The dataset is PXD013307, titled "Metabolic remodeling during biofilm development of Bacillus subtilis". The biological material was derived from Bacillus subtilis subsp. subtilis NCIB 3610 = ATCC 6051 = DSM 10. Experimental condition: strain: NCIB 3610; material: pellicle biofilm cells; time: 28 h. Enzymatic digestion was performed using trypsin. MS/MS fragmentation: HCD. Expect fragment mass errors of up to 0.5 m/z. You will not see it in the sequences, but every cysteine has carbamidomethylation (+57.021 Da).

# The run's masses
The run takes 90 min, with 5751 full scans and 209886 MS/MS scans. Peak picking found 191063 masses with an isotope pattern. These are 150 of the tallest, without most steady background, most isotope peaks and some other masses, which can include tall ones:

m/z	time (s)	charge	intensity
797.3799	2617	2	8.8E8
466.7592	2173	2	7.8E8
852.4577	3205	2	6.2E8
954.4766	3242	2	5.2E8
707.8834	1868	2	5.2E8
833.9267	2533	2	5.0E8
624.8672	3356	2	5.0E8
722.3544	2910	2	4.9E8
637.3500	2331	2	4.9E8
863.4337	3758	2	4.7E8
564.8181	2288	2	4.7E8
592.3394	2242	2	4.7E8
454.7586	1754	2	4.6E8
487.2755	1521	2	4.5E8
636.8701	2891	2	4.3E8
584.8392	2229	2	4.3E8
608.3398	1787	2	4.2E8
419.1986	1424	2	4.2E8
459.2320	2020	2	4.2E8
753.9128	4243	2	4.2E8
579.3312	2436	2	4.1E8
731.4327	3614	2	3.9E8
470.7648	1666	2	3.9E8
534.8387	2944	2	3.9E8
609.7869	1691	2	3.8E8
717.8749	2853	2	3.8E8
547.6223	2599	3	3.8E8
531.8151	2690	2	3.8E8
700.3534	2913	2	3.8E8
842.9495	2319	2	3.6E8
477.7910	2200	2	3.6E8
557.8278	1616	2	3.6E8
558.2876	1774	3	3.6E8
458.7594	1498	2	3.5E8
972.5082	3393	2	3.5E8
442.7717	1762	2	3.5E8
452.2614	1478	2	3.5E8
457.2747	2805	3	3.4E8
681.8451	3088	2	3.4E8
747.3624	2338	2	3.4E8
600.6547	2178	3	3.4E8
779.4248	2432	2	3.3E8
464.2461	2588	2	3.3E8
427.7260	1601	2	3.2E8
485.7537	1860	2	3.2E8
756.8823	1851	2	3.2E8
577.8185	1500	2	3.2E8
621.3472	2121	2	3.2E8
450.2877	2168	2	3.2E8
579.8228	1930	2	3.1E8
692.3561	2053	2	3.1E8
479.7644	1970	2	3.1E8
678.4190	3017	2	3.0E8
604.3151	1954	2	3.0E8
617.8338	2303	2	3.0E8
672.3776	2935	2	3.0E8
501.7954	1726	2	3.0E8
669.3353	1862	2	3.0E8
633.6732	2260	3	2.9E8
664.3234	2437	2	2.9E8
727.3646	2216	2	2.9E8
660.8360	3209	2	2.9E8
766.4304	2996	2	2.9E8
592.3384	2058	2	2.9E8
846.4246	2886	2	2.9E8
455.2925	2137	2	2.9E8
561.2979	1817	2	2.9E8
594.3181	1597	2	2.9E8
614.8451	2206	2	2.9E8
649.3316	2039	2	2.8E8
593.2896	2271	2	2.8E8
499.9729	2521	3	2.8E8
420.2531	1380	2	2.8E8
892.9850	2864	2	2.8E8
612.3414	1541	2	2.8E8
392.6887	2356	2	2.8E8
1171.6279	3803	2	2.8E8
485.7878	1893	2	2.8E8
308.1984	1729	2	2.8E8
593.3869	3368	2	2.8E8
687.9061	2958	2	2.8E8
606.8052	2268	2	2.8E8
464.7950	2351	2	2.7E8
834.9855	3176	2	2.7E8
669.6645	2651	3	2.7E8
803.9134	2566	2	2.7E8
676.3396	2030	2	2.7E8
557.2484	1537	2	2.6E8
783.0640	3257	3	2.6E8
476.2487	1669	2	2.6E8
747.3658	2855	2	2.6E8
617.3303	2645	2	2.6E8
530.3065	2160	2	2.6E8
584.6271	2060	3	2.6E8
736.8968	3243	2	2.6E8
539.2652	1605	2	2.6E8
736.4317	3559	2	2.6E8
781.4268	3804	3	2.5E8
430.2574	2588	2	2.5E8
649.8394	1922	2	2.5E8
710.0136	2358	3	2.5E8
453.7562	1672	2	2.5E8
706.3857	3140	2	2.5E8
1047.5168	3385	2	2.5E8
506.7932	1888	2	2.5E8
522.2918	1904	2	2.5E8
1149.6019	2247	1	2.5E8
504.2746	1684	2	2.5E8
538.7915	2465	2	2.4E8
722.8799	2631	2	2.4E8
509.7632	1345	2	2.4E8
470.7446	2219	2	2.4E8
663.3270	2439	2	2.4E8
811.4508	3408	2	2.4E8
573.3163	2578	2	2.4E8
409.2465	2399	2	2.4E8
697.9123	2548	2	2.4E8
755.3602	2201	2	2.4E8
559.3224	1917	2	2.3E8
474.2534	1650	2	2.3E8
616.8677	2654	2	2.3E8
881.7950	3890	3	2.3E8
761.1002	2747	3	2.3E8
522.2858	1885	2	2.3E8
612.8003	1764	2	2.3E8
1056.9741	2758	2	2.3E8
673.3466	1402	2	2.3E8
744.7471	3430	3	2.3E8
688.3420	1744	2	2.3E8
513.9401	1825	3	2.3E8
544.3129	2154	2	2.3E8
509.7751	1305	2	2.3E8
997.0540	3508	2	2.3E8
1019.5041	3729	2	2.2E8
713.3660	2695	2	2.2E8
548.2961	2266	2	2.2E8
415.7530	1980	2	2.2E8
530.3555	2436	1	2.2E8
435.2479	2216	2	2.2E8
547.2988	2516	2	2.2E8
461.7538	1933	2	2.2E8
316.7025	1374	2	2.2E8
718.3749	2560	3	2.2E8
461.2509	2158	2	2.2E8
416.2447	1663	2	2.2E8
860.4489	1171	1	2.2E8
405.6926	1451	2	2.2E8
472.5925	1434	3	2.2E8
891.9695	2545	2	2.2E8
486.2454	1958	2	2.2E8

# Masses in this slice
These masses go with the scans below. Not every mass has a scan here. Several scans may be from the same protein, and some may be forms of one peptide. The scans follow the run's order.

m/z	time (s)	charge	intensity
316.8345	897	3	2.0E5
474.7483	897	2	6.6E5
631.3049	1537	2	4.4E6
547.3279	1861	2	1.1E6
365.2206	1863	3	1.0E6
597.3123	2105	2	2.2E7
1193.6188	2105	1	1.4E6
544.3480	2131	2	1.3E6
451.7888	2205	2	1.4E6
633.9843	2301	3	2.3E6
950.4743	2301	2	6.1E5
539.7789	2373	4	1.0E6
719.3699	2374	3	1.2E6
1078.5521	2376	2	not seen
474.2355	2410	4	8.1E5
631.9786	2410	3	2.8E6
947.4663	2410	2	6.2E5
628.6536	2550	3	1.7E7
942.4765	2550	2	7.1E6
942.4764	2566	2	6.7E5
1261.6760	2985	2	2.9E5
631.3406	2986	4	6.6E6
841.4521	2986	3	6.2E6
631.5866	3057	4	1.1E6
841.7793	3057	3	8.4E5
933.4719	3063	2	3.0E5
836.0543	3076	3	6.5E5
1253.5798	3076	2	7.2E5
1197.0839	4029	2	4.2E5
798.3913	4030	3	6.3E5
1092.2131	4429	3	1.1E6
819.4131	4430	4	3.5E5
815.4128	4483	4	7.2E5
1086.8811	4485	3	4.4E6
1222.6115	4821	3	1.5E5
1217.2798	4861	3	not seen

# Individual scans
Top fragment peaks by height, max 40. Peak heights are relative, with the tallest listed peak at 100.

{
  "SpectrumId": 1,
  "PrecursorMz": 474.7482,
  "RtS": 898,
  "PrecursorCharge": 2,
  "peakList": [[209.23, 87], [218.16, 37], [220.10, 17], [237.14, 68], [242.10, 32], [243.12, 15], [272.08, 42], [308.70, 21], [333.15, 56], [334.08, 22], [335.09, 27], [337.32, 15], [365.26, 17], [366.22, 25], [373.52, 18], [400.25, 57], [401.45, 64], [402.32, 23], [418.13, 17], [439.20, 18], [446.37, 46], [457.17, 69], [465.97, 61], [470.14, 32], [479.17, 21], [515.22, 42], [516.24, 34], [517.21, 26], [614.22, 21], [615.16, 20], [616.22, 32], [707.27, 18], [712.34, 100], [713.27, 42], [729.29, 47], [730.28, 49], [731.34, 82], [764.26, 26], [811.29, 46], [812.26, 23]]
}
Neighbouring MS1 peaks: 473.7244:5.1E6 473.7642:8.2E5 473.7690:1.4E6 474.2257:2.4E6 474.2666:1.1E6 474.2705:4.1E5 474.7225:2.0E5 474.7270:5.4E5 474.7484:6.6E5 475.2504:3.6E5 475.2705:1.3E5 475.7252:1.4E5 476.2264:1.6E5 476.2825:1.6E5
Top candidate: HVLEHGEK (almost certain)
Source protein: Thymidylate synthase 2 (thyA2, P11044)
Peaks accounted for: a(2) = 209.23, b(2)-NH3 = 220.10, b(2) = 237.14, b(5)(2+) = 308.70, y(3) = 333.15, b(6)(2+) = 337.32, parent-H2O(2+) = 465.97, y(4) = 470.14, b(4) = 479.17, b(5) = 616.22, y(6) = 712.34, y(6) isotope = 713.27, y(7) = 811.29, y(7) isotope = 812.26

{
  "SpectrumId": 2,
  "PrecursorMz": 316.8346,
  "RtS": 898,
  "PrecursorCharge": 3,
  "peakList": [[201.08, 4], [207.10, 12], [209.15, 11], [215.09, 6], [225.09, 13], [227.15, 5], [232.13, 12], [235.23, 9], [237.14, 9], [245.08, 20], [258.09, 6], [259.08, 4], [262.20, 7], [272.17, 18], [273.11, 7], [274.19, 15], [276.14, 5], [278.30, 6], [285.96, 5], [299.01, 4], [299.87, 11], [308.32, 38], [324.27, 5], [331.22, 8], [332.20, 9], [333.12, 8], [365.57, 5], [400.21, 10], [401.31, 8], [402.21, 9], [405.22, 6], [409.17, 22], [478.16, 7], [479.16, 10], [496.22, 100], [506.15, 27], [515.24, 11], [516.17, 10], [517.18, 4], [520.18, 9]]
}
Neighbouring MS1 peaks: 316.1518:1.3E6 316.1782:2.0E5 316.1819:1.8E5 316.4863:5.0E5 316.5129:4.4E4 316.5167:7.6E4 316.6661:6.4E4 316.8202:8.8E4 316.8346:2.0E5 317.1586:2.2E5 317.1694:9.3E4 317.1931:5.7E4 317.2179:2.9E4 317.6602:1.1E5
The same neutral mass as scan 1, at another charge and at about the same time. Recurring here: scan 1's b(2), b(4) and b(5)(2+).
Top candidate: HVLEHGEK (almost certain)
Source protein: Thymidylate synthase 2 (thyA2, P11044)
Peaks accounted for: a(2) = 209.15, b(2) = 237.14, y(2)-H2O = 258.09, y(2) = 276.14, b(5)(2+) = 308.32, b(3)-H2O = 332.20, b(4) = 479.16

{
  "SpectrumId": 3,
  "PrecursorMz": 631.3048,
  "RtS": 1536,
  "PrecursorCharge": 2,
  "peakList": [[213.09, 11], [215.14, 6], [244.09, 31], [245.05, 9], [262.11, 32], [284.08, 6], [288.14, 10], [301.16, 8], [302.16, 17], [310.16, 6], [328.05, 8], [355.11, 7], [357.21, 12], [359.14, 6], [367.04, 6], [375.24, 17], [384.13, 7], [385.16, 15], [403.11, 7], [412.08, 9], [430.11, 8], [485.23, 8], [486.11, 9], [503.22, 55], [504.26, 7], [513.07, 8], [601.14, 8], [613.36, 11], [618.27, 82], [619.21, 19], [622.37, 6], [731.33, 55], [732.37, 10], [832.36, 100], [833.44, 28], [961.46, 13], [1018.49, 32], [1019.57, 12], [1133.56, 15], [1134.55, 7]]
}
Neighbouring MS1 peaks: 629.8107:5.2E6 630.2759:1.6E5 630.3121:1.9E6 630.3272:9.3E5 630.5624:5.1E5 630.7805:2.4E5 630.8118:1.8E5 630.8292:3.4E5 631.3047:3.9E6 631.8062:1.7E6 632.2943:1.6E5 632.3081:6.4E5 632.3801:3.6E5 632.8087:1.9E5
Top candidate: GADGETIDQISR (almost certain)
Source protein: Thymidylate synthase 2 (thyA2, P11044)
Peaks accounted for: b(3) = 244.09, y(2) = 262.11, b(4)-NH3 = 284.08, b(4) = 301.16, y(3)-H2O or y(6)-H2O(2+) = 357.21, y(3) = 375.24, b(5)-H2O = 412.08, b(5) = 430.11, y(4)-H2O = 485.23, y(4) = 503.22, y(4) isotope = 504.26, b(6)-H2O = 513.07, y(5)-NH3 = 601.14, y(5) = 618.27, y(5) isotope = 619.21, parent-H2O(2+) = 622.37, y(6) = 731.33, y(6) isotope = 732.37, y(7) = 832.36, y(7) isotope = 833.44, y(8) = 961.46, y(9) = 1018.49, y(9) isotope = 1019.57, y(10) = 1133.56, y(10) isotope = 1134.55

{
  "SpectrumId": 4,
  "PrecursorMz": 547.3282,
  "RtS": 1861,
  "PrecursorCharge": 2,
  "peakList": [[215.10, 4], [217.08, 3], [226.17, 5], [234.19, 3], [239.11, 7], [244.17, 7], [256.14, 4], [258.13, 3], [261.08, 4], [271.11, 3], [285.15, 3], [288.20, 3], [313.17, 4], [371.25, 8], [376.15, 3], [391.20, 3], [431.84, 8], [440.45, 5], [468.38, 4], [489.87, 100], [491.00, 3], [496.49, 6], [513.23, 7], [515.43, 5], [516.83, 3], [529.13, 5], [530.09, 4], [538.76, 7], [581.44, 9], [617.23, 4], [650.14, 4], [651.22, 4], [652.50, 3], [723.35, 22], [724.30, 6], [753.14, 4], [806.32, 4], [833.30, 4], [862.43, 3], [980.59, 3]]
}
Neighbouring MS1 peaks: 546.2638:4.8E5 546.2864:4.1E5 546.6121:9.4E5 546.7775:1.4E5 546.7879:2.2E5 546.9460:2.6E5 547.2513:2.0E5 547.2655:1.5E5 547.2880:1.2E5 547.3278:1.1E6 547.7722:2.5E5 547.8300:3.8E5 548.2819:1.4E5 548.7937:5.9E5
Top candidate: DVRPLPQLR (almost certain)
Source protein: Thymidylate synthase 2 (thyA2, P11044)
Peaks accounted for: b(2) = 215.10, y(2)-NH3 = 271.11, y(2) = 288.20, b(3) = 371.25, b(4) = 468.38, y(8)(2+) = 489.87, y(4) = 513.23, b(5) = 581.44, y(6) = 723.35, y(6) isotope = 724.30, b(7) = 806.32, y(7)-NH3 = 862.43

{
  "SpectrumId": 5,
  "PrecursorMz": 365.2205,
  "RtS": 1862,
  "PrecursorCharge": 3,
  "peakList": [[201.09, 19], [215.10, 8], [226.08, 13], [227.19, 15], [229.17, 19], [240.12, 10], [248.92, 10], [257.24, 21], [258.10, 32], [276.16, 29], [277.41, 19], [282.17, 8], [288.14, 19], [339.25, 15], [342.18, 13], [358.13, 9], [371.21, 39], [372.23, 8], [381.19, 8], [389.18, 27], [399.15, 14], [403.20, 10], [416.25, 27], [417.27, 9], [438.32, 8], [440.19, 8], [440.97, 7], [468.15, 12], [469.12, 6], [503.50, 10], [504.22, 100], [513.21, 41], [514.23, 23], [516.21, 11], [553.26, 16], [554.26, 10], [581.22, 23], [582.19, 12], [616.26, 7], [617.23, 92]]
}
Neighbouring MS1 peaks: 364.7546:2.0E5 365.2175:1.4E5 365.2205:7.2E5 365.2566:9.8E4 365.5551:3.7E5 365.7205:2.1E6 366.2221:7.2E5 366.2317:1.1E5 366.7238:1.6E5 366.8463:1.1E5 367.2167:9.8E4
Same neutral mass as scan 4, in a different charge state and at about the same time. Shared peaks include that scan's b(2), b(3), b(4), b(5), y(2) and y(4).
Top candidate: DVRPLPQLR (almost certain)
Source protein: Thymidylate synthase 2 (thyA2, P11044)
Peaks accounted for: b(2) = 215.10, y(4)(2+) = 257.24, y(2) = 288.14, b(3) = 371.21, b(3) isotope = 372.23, y(3)-NH3 = 399.15, y(3) = 416.25, y(3) isotope = 417.27, y(7)(2+) = 440.19, b(4) = 468.15, y(4) = 513.21, b(5) = 581.22

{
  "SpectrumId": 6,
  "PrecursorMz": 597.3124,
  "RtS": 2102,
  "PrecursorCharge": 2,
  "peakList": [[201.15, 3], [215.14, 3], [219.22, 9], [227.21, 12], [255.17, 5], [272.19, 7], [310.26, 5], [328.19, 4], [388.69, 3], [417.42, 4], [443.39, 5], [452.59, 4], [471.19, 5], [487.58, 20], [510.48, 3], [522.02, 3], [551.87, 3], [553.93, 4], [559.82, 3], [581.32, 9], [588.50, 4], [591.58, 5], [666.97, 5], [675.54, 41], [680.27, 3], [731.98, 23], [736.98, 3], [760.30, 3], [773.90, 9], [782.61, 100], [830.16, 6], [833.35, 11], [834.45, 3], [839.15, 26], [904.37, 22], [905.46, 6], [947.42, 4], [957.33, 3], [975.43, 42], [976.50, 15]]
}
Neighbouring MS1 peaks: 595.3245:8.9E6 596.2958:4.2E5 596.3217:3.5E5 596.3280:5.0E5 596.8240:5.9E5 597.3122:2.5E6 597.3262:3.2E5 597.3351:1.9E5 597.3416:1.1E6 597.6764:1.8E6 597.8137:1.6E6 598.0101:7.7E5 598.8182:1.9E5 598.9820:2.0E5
Top candidate: KGEGVTFGGAALS (highly likely)
Source protein: Phosphoribosylformylglycinamidine cyclo-ligase (purM, P12043)
Peaks accounted for: y(2)-H2O = 201.15, y(2) = 219.22, y(3)-H2O = 272.19, b(5) = 471.19, b(9) = 833.35, b(9) isotope = 834.45, b(10) = 904.37, b(10) isotope = 905.46, a(11) = 947.42, b(11)-H2O = 957.33, b(11) = 975.43, b(11) isotope = 976.50

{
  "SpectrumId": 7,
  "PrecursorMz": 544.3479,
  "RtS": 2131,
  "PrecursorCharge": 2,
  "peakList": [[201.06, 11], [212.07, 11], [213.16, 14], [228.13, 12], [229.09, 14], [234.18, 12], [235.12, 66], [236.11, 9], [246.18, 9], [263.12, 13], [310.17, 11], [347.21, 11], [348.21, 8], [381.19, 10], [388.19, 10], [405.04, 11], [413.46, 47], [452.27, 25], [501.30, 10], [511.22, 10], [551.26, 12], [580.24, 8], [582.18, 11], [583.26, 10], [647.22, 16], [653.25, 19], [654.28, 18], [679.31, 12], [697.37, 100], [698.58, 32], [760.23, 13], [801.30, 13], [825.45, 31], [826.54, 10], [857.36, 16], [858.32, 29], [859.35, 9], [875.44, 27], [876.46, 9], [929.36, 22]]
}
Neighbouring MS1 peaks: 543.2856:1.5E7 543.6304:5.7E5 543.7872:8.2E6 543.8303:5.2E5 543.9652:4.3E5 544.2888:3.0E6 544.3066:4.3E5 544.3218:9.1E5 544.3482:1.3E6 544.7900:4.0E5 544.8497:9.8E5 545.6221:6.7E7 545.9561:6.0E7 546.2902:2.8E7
Top candidate: YVKPVLAAVK (almost certain)
Source protein: Phosphoribosylformylglycinamidine cyclo-ligase (purM, P12043)
Peaks accounted for: y(2)-H2O = 228.13, y(2)-NH3 = 229.09, a(2) = 235.12, y(2) = 246.18, b(2) = 263.12, y(4) = 388.19, y(8)(2+) = 413.46, y(5) = 501.30, y(7) = 697.37, y(8) = 825.45, y(8) isotope = 826.54

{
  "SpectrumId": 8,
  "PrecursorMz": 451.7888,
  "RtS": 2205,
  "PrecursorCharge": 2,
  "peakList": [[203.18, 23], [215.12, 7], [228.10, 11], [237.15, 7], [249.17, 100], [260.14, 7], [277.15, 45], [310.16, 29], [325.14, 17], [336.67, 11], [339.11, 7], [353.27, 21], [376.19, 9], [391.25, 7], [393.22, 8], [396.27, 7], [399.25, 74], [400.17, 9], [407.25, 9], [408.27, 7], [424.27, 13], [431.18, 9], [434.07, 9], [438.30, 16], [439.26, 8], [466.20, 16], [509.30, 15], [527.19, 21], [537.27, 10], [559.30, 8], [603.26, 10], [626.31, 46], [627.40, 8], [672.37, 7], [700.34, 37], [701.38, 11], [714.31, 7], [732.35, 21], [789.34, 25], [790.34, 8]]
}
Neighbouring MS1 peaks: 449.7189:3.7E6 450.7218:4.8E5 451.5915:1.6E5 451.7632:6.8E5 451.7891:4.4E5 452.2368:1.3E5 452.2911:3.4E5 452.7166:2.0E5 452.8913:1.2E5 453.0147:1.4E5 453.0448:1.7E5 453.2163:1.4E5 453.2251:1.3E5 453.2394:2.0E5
Top candidate: IYVKPVLA (almost certain)
Source protein: Phosphoribosylformylglycinamidine cyclo-ligase (purM, P12043)
Peaks accounted for: y(2) = 203.18, a(2) = 249.17, b(2)-NH3 = 260.14, b(2) = 277.15, b(3) = 376.19, y(4) = 399.25, y(4) isotope = 400.17, y(5) = 527.19, y(6) = 626.31, y(6) isotope = 627.40, a(6) = 672.37, b(6) = 700.34, b(6) isotope = 701.38, y(7) = 789.34, y(7) isotope = 790.34

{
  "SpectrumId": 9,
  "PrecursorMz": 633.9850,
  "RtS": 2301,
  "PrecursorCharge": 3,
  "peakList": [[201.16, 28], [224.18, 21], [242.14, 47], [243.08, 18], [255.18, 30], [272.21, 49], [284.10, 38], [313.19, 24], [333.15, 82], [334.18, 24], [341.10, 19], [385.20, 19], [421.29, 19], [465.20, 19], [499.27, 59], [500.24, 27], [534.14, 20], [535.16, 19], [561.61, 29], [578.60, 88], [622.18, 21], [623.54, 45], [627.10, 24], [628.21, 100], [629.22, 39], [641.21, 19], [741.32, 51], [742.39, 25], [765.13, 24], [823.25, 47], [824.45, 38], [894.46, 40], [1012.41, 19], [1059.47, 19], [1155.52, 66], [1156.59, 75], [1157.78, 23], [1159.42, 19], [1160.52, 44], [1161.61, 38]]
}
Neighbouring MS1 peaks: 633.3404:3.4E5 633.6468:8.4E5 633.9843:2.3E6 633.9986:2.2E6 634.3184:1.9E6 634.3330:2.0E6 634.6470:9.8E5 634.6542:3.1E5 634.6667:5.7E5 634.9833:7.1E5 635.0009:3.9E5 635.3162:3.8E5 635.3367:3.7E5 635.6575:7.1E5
Top candidate: IDGM(ox)AHVTGGGFIENIPR (almost certain)
Source protein: Phosphoribosylformylglycinamidine cyclo-ligase (purM, P12043)
Peaks accounted for: y(2) = 272.21, y(3) = 385.20, b(8)(2+) = 421.29, y(4) = 499.27, b(6) = 641.21, y(6) = 741.32, y(6) isotope = 742.39, b(11) = 1012.41, y(10) = 1059.47, b(12) = 1159.42, y(11) = 1160.52, y(11) isotope = 1161.61

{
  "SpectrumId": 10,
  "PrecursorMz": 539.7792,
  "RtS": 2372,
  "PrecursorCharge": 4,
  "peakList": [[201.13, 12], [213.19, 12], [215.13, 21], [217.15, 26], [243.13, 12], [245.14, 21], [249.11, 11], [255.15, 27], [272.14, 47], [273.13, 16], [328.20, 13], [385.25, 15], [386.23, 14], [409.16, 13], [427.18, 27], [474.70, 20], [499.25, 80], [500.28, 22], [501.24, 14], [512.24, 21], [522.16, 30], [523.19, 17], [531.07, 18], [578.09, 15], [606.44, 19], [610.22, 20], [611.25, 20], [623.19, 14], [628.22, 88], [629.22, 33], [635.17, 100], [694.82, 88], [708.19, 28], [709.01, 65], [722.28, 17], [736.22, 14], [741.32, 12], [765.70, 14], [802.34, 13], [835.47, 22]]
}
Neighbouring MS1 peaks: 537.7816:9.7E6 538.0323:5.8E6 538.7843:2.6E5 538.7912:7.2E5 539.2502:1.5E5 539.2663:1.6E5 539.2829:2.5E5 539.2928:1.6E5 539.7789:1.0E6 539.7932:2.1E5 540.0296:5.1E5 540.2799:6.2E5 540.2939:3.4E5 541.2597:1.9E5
Relative to scan 9, the neutral mass is about 256.15 Da heavier. The peaks in common include scan 9's y(2), y(3), y(4) and y(6).
Top candidate: SGKIDGMAHVTGGGFIENIPR (almost certain)
Source protein: Phosphoribosylformylglycinamidine cyclo-ligase (purM, P12043)
Peaks accounted for: a(3) = 245.14, b(3)-H2O or y(2)-NH3 = 255.15, y(2) = 272.14, y(3) = 385.25, y(4) = 499.25, y(4) isotope = 500.28, b(12)(2+) = 578.09, b(13)(2+) = 606.44, y(5)-H2O = 610.22, y(5) = 628.22, y(5) isotope = 629.22, b(14)(2+) = 635.17, b(15)(2+) = 708.19, y(6) = 741.32

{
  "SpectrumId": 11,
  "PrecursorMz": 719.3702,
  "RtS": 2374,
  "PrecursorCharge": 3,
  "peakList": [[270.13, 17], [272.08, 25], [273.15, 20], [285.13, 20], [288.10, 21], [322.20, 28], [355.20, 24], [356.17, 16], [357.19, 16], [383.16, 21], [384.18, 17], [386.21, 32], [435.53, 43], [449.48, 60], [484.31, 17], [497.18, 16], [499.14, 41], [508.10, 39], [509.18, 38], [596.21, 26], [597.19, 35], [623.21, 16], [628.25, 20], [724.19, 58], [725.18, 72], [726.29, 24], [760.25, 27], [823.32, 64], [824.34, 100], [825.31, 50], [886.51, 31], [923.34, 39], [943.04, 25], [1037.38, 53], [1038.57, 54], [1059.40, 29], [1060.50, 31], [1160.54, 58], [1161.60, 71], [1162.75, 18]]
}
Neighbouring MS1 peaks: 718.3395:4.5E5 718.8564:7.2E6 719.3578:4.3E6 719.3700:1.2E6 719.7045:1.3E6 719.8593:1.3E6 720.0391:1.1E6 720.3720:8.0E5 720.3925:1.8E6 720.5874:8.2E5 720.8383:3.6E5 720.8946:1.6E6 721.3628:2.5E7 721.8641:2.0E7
Same neutral mass as scan 10, in a different charge state and at about the same time. Shared peaks include scan 10's y(2), y(4) and y(5).
Top candidate: SGKIDGMAHVTGGGFIENIPR (almost certain)
Source protein: Phosphoribosylformylglycinamidine cyclo-ligase (purM, P12043)
Peaks accounted for: y(2) = 272.08, b(4) = 386.21, y(4) = 499.14, b(13)-H2O(2+) = 597.19, y(5) = 628.25, b(8) = 760.25, b(18)(2+) = 886.51, b(19)(2+) = 943.04, y(10) = 1059.40, y(11) = 1160.54

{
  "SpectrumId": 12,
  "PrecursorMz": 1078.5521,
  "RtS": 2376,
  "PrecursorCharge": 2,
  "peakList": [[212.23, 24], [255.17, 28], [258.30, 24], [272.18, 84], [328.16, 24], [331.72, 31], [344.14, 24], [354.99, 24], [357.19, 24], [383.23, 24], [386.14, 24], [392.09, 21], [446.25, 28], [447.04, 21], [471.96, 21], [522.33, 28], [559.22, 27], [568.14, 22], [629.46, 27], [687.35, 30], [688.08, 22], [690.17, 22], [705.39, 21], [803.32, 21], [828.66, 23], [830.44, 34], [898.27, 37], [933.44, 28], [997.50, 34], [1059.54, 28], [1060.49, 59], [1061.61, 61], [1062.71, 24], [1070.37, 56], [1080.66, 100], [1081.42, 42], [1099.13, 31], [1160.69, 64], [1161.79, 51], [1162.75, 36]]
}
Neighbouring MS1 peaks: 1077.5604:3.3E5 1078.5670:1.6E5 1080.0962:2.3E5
The same neutral mass as scan 11, in a different charge state and at about the same time. The peaks in common include scan 11's b(4), y(2), y(10) and y(11).
Top candidate: SGKIDGMAHVTGGGFIENIPR (highly likely)
Source protein: Phosphoribosylformylglycinamidine cyclo-ligase (purM, P12043)
Peaks accounted for: b(3)-H2O or y(2)-NH3 = 255.17, y(2) = 272.18, b(4) = 386.14, y(16)(2+) = 828.66, y(10) = 1059.54, parent-NH3(2+) = 1070.37, y(11) = 1160.69, y(11) isotope = 1161.79

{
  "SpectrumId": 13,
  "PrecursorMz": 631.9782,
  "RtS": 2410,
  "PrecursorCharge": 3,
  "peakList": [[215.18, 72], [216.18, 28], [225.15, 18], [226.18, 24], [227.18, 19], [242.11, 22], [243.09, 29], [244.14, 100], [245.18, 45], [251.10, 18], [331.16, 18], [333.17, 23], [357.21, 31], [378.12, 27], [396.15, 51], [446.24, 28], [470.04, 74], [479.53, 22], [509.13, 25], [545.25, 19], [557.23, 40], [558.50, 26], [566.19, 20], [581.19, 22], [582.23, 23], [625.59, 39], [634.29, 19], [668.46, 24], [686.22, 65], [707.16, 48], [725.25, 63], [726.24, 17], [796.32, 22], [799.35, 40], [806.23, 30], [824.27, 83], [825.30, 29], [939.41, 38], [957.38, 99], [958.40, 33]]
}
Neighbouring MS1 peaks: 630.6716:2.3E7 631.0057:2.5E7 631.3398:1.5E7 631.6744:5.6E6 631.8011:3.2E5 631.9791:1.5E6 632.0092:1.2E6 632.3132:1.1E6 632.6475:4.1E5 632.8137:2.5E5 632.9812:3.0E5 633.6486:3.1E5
Top candidate: EEHLTDVIGTLESHGEK (almost certain)
Source protein: Phosphoribosylformylglycinamidine cyclo-ligase (purM, P12043)
Peaks accounted for: y(3) = 333.17, b(3)-H2O = 378.12, b(3) = 396.15, y(4) = 470.04, y(9)(2+) = 479.53, b(4) = 509.13, y(5) = 557.23, a(5) = 582.23, y(6) = 686.22, b(6) = 725.25, b(6) isotope = 726.24, a(7) = 796.32, y(7) = 799.35, b(7)-H2O = 806.23, b(7) = 824.27, b(7) isotope = 825.30, y(9) = 957.38, y(9) isotope = 958.40

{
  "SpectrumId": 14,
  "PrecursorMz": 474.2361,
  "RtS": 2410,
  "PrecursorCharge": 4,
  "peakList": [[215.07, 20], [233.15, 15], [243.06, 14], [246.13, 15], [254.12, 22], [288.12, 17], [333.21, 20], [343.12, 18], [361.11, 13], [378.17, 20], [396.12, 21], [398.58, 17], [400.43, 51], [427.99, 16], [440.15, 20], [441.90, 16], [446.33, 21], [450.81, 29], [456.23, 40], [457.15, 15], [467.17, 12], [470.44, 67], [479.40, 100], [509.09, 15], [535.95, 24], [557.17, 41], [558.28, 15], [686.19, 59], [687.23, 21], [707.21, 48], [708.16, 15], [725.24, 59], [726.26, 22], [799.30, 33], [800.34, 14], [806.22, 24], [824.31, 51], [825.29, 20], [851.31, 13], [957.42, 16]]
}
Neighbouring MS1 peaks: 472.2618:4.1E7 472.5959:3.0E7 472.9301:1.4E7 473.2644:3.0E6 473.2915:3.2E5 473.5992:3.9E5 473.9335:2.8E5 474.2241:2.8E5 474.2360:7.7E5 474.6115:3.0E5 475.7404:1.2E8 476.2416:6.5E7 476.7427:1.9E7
Same neutral mass as scan 13, in a different charge state and at about the same time. Recurring here: scan 13's b(6), b(7), y(3), y(5), y(6), y(7), y(9) and y(9)(2+).
Top candidate: EEHLTDVIGTLESHGEK (almost certain)
Source protein: Phosphoribosylformylglycinamidine cyclo-ligase (purM, P12043)
Peaks accounted for: y(3) = 333.21, b(3)-H2O = 378.17, b(3) = 396.12, y(7)(2+) = 400.43, y(8)(2+) = 450.81, y(9)(2+) = 479.40, b(4) = 509.09, y(10)(2+) = 535.95, y(5) = 557.17, y(5) isotope = 558.28, y(6) = 686.19, y(6) isotope = 687.23, b(6)-H2O = 707.21, b(6)-H2O isotope = 708.16, b(6) = 725.24, b(6) isotope = 726.26, y(7) = 799.30, y(7) isotope = 800.34, b(7)-H2O = 806.22, b(7) = 824.31, b(7) isotope = 825.29, y(9) = 957.42

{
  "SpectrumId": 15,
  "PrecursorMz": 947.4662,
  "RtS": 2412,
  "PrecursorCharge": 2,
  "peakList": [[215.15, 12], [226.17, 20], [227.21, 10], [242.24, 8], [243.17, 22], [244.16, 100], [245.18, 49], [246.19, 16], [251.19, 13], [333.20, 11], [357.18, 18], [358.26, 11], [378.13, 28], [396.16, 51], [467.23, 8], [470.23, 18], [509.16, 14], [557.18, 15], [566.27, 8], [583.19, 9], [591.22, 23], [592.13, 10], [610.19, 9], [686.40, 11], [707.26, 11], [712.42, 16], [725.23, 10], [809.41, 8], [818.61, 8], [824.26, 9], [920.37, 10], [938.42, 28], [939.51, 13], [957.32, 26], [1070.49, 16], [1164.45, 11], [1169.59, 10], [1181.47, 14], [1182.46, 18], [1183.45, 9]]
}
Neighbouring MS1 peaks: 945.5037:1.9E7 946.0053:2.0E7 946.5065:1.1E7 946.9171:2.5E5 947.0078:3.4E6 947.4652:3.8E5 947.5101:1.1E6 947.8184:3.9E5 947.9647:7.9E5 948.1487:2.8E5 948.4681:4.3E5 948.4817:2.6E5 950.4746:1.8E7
Same neutral mass as scan 14, in a different charge state and at about the same time. Shared peaks include that scan's b(3), b(4), b(6), b(7), y(3), y(5), y(6) and y(9).
Top candidate: EEHLTDVIGTLESHGEK (almost certain)
Source protein: Phosphoribosylformylglycinamidine cyclo-ligase (purM, P12043)
Peaks accounted for: y(3) = 333.20, b(3)-H2O = 378.13, b(3) = 396.16, y(4) = 470.23, b(4) = 509.16, y(5) = 557.18, b(5) = 610.19, y(6) = 686.40, b(6)-H2O = 707.26, b(6) = 725.23, y(15)-H2O(2+) = 809.41, y(15)(2+) = 818.61, b(7) = 824.26, parent-H2O(2+) = 938.42, y(9) = 957.32, y(10) = 1070.49, y(11) = 1169.59

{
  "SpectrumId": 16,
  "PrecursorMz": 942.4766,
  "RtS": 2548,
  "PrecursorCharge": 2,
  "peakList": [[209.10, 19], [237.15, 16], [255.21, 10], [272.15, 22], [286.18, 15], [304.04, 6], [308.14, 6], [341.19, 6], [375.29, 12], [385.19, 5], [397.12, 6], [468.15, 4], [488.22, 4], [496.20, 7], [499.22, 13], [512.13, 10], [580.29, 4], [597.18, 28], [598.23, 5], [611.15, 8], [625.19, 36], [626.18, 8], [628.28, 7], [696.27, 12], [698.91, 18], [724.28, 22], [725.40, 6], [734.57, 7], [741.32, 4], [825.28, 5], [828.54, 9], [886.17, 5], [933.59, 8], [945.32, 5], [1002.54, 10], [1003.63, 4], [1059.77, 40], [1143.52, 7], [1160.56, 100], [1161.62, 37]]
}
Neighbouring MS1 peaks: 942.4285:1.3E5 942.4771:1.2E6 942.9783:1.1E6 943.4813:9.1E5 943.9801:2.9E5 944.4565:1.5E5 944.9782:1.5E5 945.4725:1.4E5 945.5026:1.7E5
Relative to scan 9, the neutral mass is about 15.99 Da lighter. Recurring here: scan 9's y(2), y(3), y(4), y(6), y(10) and y(11). Moved by the same mass: scan 9's b(6) to 625.19.
Top candidate: IDGMAHVTGGGFIENIPR (almost certain)
Source protein: Phosphoribosylformylglycinamidine cyclo-ligase (purM, P12043)
Peaks accounted for: y(2)-NH3 = 255.21, y(2) = 272.15, b(3) = 286.18, y(3) = 385.19, b(5) = 488.22, y(4) = 499.22, a(6) = 597.18, b(6) = 625.19, b(6) isotope = 626.18, y(5) = 628.28, a(7) = 696.27, y(13)(2+) = 698.91, b(7) = 724.28, b(7) isotope = 725.40, y(14)(2+) = 734.57, y(6) = 741.32, b(8) = 825.28, y(16)(2+) = 828.54, y(17)(2+) = 886.17, parent-H2O(2+) = 933.59, y(9) = 1002.54, y(9) isotope = 1003.63, y(10) = 1059.77, y(11) = 1160.56, y(11) isotope = 1161.62

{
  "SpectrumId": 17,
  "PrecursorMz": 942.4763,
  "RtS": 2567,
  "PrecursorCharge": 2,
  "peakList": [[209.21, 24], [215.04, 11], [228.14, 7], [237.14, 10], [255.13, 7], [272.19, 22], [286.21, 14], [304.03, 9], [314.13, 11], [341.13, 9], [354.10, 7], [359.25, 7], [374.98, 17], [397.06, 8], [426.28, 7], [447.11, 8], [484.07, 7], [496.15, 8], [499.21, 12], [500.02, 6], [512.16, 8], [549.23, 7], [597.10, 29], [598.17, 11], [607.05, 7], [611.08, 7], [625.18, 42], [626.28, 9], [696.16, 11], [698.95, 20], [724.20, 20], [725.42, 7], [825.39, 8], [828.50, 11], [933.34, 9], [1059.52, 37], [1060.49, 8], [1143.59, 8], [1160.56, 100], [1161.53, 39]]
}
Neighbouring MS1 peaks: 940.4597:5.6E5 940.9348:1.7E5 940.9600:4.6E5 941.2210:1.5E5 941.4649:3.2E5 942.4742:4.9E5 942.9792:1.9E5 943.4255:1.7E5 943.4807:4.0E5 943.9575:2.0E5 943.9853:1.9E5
The same precursor as scan 16 and at about the same time. Recurring here: that scan's b(7), b(8), y(2), y(4), y(10), y(11), y(13)(2+) and y(16)(2+).
Top candidate: IDGMAHVTGGGFIENIPR (almost certain)
Source protein: Phosphoribosylformylglycinamidine cyclo-ligase (purM, P12043)
Peaks accounted for: y(2)-NH3 = 255.13, y(2) = 272.19, b(3) = 286.21, y(4) = 499.21, a(6) = 597.10, b(6)-H2O = 607.05, b(6) = 625.18, b(6) isotope = 626.28, a(7) = 696.16, y(13)(2+) = 698.95, b(7) = 724.20, b(8) = 825.39, y(16)(2+) = 828.50, parent-H2O(2+) = 933.34, y(10) = 1059.52, y(10) isotope = 1060.49, y(11) = 1160.56, y(11) isotope = 1161.53

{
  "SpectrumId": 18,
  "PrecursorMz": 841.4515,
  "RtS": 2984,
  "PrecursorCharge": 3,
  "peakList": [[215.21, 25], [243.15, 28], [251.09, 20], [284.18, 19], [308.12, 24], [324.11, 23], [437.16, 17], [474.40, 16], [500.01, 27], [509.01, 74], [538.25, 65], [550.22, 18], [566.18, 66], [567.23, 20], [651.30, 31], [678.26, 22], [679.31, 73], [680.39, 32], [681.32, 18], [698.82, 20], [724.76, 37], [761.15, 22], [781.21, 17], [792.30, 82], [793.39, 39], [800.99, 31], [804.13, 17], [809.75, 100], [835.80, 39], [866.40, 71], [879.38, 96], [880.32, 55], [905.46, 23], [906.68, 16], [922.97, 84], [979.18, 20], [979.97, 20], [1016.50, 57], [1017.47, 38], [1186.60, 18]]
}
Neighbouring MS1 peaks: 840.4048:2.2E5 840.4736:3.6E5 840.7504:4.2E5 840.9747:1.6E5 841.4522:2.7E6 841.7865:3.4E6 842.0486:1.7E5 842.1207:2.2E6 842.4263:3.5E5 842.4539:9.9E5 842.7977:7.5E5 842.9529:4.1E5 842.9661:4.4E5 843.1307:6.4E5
Top candidate: IEEGHLLIGLSSSGLHSNGFSLVR (almost certain)
Source protein: Phosphoribosylformylglycinamidine cyclo-ligase (purM, P12043)
Peaks accounted for: b(4)(2+) or a(2) = 215.21, b(2) = 243.15, y(4) = 474.40, b(10)(2+) = 538.25, b(5) = 566.18, b(5) isotope = 567.23, a(6) = 651.30, y(6) = 678.26, b(6) = 679.31, b(6) isotope = 680.39, y(20)(3+) = 698.82, y(14)(2+) = 724.76, y(15)(2+) = 781.21, y(7) or b(7) = 792.30, y(16)(2+) = 809.75, y(17)(2+) or b(17)(2+) = 866.40, y(8) = 879.38, y(8) isotope = 880.32, b(8) = 905.46, b(18)(2+) or y(18)(2+) = 922.97, y(19)(2+) = 979.18, y(9) = 1016.50, y(9) isotope = 1017.47, y(11) = 1186.60

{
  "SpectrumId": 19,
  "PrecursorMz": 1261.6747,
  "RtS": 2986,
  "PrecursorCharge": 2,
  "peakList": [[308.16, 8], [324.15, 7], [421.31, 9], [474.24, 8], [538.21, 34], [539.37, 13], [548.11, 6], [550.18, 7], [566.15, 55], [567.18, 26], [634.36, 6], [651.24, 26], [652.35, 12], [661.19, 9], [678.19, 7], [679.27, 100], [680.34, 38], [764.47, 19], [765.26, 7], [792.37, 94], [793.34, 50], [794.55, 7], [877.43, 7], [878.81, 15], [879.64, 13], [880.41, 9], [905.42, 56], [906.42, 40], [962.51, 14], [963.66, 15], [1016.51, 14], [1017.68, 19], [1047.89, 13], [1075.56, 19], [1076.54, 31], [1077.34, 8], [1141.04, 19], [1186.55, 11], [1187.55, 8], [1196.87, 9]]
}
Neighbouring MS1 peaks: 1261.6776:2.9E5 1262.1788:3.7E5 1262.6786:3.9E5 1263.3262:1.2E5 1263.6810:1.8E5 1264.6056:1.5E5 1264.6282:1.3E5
The same neutral mass as scan 18, in a different charge state and at about the same time. The peaks in common include that scan's b(5), b(6), b(8), y(4), y(6), y(9) and y(11).
Top candidate: IEEGHLLIGLSSSGLHSNGFSLVR (almost certain)
Source protein: Phosphoribosylformylglycinamidine cyclo-ligase (purM, P12043)
Peaks accounted for: y(4) = 474.24, a(5) = 538.21, b(5)-H2O = 548.11, b(5) = 566.15, b(5) isotope = 567.18, a(6) = 651.24, b(6)-H2O = 661.19, y(6) = 678.19, b(6) = 679.27, b(6) isotope = 680.34, a(7) = 764.47, y(7) or b(7) = 792.37, a(8) = 877.43, b(8) = 905.42, b(8) isotope = 906.42, b(9) = 962.51, y(9) = 1016.51, b(10) = 1075.56, y(21)(2+) = 1076.54, y(22)(2+) = 1141.04, y(11) = 1186.55, y(11) isotope = 1187.55

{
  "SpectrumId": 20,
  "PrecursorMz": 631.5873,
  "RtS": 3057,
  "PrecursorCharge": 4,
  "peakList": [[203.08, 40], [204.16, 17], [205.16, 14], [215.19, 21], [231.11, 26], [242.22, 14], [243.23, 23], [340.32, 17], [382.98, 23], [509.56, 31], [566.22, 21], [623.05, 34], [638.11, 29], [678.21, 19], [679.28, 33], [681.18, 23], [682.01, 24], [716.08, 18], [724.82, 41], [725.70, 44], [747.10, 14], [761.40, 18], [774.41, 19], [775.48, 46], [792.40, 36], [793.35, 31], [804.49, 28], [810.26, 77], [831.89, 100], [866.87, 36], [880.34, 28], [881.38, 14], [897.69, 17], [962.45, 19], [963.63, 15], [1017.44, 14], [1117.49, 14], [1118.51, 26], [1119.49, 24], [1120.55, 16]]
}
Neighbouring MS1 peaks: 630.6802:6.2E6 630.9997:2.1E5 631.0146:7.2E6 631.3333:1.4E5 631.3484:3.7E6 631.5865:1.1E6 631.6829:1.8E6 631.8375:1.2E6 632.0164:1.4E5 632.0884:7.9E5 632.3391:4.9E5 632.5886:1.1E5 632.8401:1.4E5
Compared with scan 19, this peptide measures about 0.99 Da heavier. Recurring here: scan 19's b(5), b(6) and b(9).
Top candidate: IEEGHLLIGLSSSGLHSN(deam)GFSLVR (highly likely)
Source protein: Phosphoribosylformylglycinamidine cyclo-ligase (purM, P12043)
Peaks accounted for: b(4)(2+) or a(2) = 215.19, b(6)(2+) = 340.32, y(9)(2+) = 509.56, b(5) = 566.22, y(12)(2+) = 638.11, b(6) = 679.28, y(13)(2+) = 681.18, y(14)(2+) = 724.82, y(22)(3+) = 761.40, b(7)-H2O = 774.41, b(7) = 792.40, y(7) = 793.35, y(16)(2+) = 810.26, y(17)(2+) = 866.87, y(8) = 880.34, y(8) isotope = 881.38, b(9) = 962.45, y(9) = 1017.44

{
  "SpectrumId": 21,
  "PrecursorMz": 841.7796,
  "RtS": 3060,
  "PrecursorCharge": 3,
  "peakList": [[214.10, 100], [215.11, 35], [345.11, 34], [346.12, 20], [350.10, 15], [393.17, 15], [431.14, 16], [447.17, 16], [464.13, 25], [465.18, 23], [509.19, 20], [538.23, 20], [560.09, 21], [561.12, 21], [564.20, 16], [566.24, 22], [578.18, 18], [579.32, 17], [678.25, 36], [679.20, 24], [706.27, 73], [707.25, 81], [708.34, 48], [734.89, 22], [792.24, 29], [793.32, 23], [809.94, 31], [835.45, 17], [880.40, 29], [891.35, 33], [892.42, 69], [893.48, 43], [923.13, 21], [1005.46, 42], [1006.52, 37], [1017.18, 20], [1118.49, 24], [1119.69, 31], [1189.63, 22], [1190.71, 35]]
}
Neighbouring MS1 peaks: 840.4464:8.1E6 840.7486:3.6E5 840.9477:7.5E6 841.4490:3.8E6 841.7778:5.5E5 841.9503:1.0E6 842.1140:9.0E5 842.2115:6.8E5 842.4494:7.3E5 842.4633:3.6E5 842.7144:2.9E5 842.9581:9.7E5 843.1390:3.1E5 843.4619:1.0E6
Same neutral mass as scan 20, in a different charge state and at about the same time. The peaks in common include that scan's b(5), b(7), y(7), y(8), y(9)(2+) and y(16)(2+).
Top candidate: IEEGHLLIGLSSSGLHSN(deam)GFSLVR (highly likely)
Source protein: Phosphoribosylformylglycinamidine cyclo-ligase (purM, P12043)
Peaks accounted for: y(9)(2+) = 509.19, b(10)(2+) or a(5) = 538.23, b(5) = 566.24, y(6) = 678.25, b(7) = 792.24, y(7) = 793.32, y(16)(2+) = 809.94, y(8) = 880.40, y(18)(2+) = 923.13

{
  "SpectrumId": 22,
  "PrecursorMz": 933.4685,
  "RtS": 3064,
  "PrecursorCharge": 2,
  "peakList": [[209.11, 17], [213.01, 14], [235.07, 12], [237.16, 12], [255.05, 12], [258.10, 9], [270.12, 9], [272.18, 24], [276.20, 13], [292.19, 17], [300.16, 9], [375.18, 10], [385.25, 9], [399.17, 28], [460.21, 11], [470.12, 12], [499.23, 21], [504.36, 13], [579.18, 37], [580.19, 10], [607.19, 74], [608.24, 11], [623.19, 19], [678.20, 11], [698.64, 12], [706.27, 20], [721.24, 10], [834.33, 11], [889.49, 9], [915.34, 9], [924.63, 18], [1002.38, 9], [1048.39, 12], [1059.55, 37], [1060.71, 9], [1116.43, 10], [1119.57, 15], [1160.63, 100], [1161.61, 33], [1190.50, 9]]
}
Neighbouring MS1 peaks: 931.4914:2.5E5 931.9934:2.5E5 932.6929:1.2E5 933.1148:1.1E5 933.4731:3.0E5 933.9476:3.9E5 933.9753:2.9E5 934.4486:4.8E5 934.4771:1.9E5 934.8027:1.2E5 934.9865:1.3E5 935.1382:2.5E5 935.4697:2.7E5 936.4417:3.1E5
Against scan 17, the neutral mass is about 18.02 Da lighter. Shared peaks include that scan's y(2), y(4), y(10) and y(11). Shifted by that mass: scan 17's b(6) to 607.19, b(7) to 706.27.
Top candidate: ID(-h2o)GMAHVTGGGFIENIPR (highly likely)
Source protein: Phosphoribosylformylglycinamidine cyclo-ligase (purM, P12043)
Peaks accounted for: y(2)-NH3 = 255.05, y(2) = 272.18, y(3) = 385.25, b(4) = 399.17, b(5) = 470.12, y(4) = 499.23, a(6) = 579.18, b(6) = 607.19, b(6) isotope = 608.24, b(7) = 706.27, parent-H2O(2+) = 924.63, y(9) = 1002.38, y(10) = 1059.55, y(10) isotope = 1060.71, y(11) = 1160.63, y(11) isotope = 1161.61

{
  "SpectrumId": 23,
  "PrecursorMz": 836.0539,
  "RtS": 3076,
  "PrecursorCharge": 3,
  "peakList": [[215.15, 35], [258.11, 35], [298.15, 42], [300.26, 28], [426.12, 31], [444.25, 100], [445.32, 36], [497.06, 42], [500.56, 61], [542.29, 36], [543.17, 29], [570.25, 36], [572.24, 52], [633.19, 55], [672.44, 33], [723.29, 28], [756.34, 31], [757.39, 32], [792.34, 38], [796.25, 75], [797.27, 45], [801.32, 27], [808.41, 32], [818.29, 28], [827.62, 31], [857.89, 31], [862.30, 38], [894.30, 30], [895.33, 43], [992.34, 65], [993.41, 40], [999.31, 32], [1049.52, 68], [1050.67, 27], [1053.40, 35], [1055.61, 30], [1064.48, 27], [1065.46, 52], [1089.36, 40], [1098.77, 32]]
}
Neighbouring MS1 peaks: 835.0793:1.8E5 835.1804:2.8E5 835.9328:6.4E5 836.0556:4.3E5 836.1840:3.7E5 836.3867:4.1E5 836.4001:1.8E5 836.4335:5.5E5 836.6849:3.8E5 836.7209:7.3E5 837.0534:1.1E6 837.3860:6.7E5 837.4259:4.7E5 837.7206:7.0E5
Top candidate: IWNEWADENGELGPVYGSQWR (highly likely)
Source protein: Thymidylate synthase 2 (thyA2, P11044)
Peaks accounted for: b(2) = 300.26, y(5) = 633.19, y(13)-NH3(2+) or y(13)-H2O(2+) = 723.29, y(6) = 796.25, y(6) isotope = 797.27, y(7) = 895.33, y(8) = 992.34, y(8) isotope = 993.41, y(9) = 1049.52, y(9) isotope = 1050.67, b(19)-H2O(2+) = 1064.48

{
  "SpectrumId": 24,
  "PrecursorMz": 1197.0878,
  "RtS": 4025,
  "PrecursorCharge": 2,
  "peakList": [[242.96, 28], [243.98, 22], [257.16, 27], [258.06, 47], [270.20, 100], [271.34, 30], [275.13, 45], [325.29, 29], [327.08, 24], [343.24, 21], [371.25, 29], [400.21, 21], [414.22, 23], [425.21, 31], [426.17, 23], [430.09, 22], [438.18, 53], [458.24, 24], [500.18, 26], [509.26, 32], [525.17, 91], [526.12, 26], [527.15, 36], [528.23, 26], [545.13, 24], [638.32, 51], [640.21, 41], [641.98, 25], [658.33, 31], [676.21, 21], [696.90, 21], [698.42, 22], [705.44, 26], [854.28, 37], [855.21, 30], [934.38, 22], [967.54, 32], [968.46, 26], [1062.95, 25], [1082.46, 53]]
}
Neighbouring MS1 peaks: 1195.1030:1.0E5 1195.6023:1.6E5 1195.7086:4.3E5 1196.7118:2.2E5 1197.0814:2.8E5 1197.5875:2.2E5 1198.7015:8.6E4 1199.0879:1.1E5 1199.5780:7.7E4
Top candidate: LGVMGSLGGFGGMFDLSELSYQK (almost certain)
Source protein: Phosphoribosylformylglycinamidine cyclo-ligase (purM, P12043)
Peaks accounted for: y(2)-H2O = 257.16, b(3) = 270.20, y(2) = 275.13, y(3) = 438.18, b(5) = 458.24, y(4) = 525.17, y(4) isotope = 526.12, b(6)-H2O = 527.15, b(6) = 545.13, y(5) = 638.32, b(7) = 658.33, y(7) = 854.28, y(8) = 967.54, y(20)(2+) = 1062.95, y(9) = 1082.46

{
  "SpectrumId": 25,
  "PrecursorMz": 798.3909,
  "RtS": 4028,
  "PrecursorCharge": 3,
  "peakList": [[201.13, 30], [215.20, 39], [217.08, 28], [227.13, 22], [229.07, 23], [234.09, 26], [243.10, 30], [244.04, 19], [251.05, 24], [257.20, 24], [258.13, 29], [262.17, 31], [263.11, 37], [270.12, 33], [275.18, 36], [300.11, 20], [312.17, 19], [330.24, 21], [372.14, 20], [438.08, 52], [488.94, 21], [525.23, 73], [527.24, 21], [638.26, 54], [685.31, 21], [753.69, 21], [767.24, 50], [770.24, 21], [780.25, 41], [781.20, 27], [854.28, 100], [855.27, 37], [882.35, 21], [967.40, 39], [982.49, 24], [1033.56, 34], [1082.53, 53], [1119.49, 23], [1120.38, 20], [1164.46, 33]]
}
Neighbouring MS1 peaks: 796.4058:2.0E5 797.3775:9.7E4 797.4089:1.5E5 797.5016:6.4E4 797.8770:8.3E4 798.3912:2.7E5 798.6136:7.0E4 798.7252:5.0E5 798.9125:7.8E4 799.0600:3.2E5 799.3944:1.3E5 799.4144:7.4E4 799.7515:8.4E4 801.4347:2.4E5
Same neutral mass as scan 24, in a different charge state and at about the same time. Shared peaks include scan 24's b(3), y(2), y(3), y(4), y(5), y(7), y(8) and y(9).
Top candidate: LGVMGSLGGFGGMFDLSELSYQK (almost certain)
Source protein: Phosphoribosylformylglycinamidine cyclo-ligase (purM, P12043)
Peaks accounted for: y(2)-H2O = 257.20, y(2)-NH3 = 258.13, y(4)(2+) = 263.11, b(3) = 270.12, y(2) = 275.18, y(3) = 438.08, b(11)(2+) = 488.94, y(4) = 525.23, b(6)-H2O = 527.24, y(5) = 638.26, y(6) = 767.24, b(16)(2+) = 770.24, y(7) = 854.28, y(7) isotope = 855.27, y(8) = 967.40, b(12) = 1033.56, y(9) = 1082.53, b(13) = 1164.46

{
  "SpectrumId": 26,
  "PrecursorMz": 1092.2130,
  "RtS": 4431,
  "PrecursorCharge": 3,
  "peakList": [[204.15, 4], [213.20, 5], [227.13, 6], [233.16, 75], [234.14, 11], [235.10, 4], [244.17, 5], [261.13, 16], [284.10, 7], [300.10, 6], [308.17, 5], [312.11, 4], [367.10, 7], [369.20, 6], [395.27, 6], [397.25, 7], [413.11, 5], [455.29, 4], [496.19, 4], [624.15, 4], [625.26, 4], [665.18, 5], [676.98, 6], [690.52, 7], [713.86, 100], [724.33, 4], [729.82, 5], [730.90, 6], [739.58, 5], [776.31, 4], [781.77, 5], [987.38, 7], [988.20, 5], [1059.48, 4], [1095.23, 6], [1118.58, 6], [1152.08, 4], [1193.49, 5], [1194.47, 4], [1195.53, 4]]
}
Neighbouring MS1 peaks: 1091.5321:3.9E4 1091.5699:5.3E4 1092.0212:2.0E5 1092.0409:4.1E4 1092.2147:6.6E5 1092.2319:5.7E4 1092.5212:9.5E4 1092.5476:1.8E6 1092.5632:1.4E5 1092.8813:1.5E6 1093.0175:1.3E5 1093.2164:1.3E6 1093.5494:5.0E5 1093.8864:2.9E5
Top candidate: M(ox)LPEGLSAEIDHGSWPIPPIFSFLQEYGK (highly likely)
Source protein: Phosphoribosylformylglycinamidine cyclo-ligase (purM, P12043)
Peaks accounted for: y(2) = 204.15, a(2) = 233.16, b(2) = 261.13, y(3) = 367.10, y(6)(2+) = 369.20, y(4) = 496.19, y(12)(2+) = 713.86, y(9) = 1118.58

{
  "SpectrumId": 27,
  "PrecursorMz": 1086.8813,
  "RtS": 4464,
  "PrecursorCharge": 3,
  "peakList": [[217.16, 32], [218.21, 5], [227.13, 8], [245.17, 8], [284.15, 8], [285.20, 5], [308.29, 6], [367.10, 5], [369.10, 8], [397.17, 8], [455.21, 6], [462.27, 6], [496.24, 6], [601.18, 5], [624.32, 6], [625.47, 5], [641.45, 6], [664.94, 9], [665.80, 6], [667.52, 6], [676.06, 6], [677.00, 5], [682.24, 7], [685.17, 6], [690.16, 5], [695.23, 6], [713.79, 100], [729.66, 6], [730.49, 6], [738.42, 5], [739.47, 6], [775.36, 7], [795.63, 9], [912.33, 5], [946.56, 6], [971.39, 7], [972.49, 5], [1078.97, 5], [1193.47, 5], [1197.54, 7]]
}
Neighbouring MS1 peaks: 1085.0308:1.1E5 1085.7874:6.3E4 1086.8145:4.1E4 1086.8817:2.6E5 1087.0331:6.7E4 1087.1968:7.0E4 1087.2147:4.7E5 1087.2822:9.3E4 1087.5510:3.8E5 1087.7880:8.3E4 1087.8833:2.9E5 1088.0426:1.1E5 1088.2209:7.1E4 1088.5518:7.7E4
Against scan 26, this peptide measures about 16.00 Da lighter. Recurring here: that scan's y(3), y(4), y(6)(2+) and y(12)(2+). Moved by the same mass: scan 26's b(2) to 245.17.
Top candidate: MLPEGLSAEIDHGSWPIPPIFSFLQEYGK (highly likely)
Source protein: Phosphoribosylformylglycinamidine cyclo-ligase (purM, P12043)
Peaks accounted for: a(2) = 217.16, b(2)-H2O = 227.13, b(2) = 245.17, y(3) = 367.10, y(6)(2+) = 369.10, y(4) = 496.24, y(5) = 624.32, b(6) = 641.45, y(11)(2+) = 664.94, y(12)(2+) = 713.79, y(8) = 971.39, y(8) isotope = 972.49

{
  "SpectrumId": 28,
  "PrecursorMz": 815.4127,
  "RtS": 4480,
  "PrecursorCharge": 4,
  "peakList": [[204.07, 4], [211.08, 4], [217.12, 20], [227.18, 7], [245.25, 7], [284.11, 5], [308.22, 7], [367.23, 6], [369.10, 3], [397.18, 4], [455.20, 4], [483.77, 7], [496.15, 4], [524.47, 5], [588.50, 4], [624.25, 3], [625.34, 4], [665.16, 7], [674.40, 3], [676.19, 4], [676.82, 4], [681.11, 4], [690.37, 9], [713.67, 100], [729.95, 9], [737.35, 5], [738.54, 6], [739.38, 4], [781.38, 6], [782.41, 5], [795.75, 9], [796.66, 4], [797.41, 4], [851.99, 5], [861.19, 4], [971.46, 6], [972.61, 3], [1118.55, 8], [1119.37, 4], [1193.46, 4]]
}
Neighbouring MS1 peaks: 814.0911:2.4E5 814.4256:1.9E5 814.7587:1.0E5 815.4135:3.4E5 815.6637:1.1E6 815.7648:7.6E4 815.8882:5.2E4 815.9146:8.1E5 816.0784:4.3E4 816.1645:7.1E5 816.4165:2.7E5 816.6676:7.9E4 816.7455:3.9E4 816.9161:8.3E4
The same neutral mass as scan 27, at another charge and at about the same time. The peaks in common include scan 27's b(2), y(3), y(4), y(5), y(8) and y(12)(2+).
Top candidate: MLPEGLSAEIDHGSWPIPPIFSFLQEYGK (highly likely)
Source protein: Phosphoribosylformylglycinamidine cyclo-ligase (purM, P12043)
Peaks accounted for: y(2) = 204.07, a(2) = 217.12, b(2)-H2O = 227.18, b(2) = 245.25, y(3) = 367.23, y(4) = 496.15, y(5) = 624.25, y(12)(2+) = 713.67, y(6) = 737.35, b(8)-H2O = 781.38, b(16)-H2O(2+) = 851.99, y(8) = 971.46, y(8) isotope = 972.61, y(9) = 1118.55, y(9) isotope = 1119.37

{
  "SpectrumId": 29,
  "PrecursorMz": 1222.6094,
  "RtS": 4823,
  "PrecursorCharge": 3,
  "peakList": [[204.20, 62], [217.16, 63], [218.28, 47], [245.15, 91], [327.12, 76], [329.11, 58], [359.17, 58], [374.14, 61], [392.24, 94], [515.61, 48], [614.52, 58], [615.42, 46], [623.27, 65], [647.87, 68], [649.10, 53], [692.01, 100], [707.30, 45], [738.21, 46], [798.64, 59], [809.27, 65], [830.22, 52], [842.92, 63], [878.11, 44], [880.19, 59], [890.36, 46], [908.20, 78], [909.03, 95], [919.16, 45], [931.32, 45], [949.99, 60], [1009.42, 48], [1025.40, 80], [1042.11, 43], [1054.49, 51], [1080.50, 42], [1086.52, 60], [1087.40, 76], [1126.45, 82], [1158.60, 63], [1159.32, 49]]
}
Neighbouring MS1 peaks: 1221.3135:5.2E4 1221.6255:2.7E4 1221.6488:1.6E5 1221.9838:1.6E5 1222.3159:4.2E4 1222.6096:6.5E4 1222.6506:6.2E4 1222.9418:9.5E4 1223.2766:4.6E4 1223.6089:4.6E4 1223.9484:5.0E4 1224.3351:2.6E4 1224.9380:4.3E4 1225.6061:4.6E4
Top candidate: HDTIGVDAVAM(ox)CVNDVLAQGAEPLFFLDYLAVGK at M+1 (highly likely)
Source protein: Phosphoribosylformylglycinamidine cyclo-ligase (purM, P12043)
Peaks accounted for: y(2) = 204.20, y(4) = 374.14, b(6) = 623.27, b(7) = 738.21, b(8) = 809.27, b(9) = 908.20, y(9) = 1025.40, b(20)(2+) = 1042.11, b(11) = 1126.45

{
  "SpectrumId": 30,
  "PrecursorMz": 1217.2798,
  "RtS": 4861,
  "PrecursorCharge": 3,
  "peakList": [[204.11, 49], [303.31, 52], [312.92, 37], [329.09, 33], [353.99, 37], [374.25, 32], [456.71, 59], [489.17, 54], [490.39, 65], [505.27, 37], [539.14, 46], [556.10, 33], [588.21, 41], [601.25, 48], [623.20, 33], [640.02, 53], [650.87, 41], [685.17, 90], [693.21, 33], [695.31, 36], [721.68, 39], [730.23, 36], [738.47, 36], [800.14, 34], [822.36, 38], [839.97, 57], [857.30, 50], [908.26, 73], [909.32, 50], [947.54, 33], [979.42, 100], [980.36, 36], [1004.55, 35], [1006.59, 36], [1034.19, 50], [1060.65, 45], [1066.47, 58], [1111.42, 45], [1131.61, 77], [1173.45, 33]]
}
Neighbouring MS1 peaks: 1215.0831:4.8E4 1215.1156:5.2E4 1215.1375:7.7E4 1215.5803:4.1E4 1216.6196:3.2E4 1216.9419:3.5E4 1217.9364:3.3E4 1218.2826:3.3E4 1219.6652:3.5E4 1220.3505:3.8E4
Top candidate: HDTIGVDAVAMCVNDVLAQGAEPLFFLDYLAVGK at M+1 (highly likely)
Source protein: Phosphoribosylformylglycinamidine cyclo-ligase (purM, P12043)
Peaks accounted for: y(2) = 204.11, y(3) = 303.31, b(3) = 353.99, y(4) = 374.25, b(10)(2+) = 490.39, b(6) = 623.20, b(7) = 738.47, b(9) = 908.26, b(9) isotope = 909.32, b(10) = 979.42, b(10) isotope = 980.36, b(20)(2+) = 1034.19

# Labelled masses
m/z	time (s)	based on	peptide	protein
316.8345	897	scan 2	HVLEHGEK	thyA2
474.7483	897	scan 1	HVLEHGEK	thyA2
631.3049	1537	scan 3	GADGETIDQISR	thyA2
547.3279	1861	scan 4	DVRPLPQLR	thyA2
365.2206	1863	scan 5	DVRPLPQLR	thyA2
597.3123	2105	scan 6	KGEGVTFGGAALS	purM
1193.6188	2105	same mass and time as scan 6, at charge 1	KGEGVTFGGAALS	purM
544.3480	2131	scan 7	YVKPVLAAVK	purM
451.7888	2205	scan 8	IYVKPVLA	purM
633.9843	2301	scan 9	IDGM(ox)AHVTGGGFIENIPR	purM
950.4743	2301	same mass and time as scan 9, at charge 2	IDGM(ox)AHVTGGGFIENIPR	purM
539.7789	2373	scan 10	SGKIDGMAHVTGGGFIENIPR	purM
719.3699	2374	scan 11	SGKIDGMAHVTGGGFIENIPR	purM
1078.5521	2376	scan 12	SGKIDGMAHVTGGGFIENIPR	purM
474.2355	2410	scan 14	EEHLTDVIGTLESHGEK	purM
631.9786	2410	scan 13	EEHLTDVIGTLESHGEK	purM
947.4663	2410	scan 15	EEHLTDVIGTLESHGEK	purM
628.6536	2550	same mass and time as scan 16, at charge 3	IDGMAHVTGGGFIENIPR	purM
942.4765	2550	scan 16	IDGMAHVTGGGFIENIPR	purM
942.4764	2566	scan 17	IDGMAHVTGGGFIENIPR	purM
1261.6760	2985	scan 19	IEEGHLLIGLSSSGLHSNGFSLVR	purM
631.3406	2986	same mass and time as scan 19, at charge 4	IEEGHLLIGLSSSGLHSNGFSLVR	purM
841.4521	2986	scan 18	IEEGHLLIGLSSSGLHSNGFSLVR	purM
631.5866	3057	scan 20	IEEGHLLIGLSSSGLHSN(deam)GFSLVR	purM
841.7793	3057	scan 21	IEEGHLLIGLSSSGLHSN(deam)GFSLVR	purM
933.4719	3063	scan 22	ID(-h2o)GMAHVTGGGFIENIPR	purM
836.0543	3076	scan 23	IWNEWADENGELGPVYGSQWR	thyA2
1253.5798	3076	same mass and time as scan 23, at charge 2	IWNEWADENGELGPVYGSQWR	thyA2
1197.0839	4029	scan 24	LGVMGSLGGFGGMFDLSELSYQK	purM
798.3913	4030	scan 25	LGVMGSLGGFGGMFDLSELSYQK	purM
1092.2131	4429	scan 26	M(ox)LPEGLSAEIDHGSWPIPPIFSFLQEYGK	purM
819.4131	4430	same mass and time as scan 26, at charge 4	M(ox)LPEGLSAEIDHGSWPIPPIFSFLQEYGK	purM
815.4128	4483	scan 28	MLPEGLSAEIDHGSWPIPPIFSFLQEYGK	purM
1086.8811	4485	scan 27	MLPEGLSAEIDHGSWPIPPIFSFLQEYGK	purM
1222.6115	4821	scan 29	HDTIGVDAVAM(ox)CVNDVLAQGAEPLFFLDYLAVGK at M+1	purM
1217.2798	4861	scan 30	HDTIGVDAVAMCVNDVLAQGAEPLFFLDYLAVGK at M+1	purM

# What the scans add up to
- Scans 1, 2, 3, 4, 5 and 23: 4 peptides of Thymidylate synthase 2 (thyA2, P11044). These scans cover residues 10-17, 79-99, 103-114 and 223-231 of its 264 residues.
- Scans 6, 7, 8, 9, 10, 11, 12, 13, 14, 15, 16, 17, 18, 19, 20, 21, 22, 24, 25, 26, 27, 28, 29 and 30: 10 peptides of Phosphoribosylformylglycinamidine cyclo-ligase (purM, P12043). These scans cover residues 32-54, 77-110, 172-195, 227-287, 309-325 and 334-346 of its 346 residues.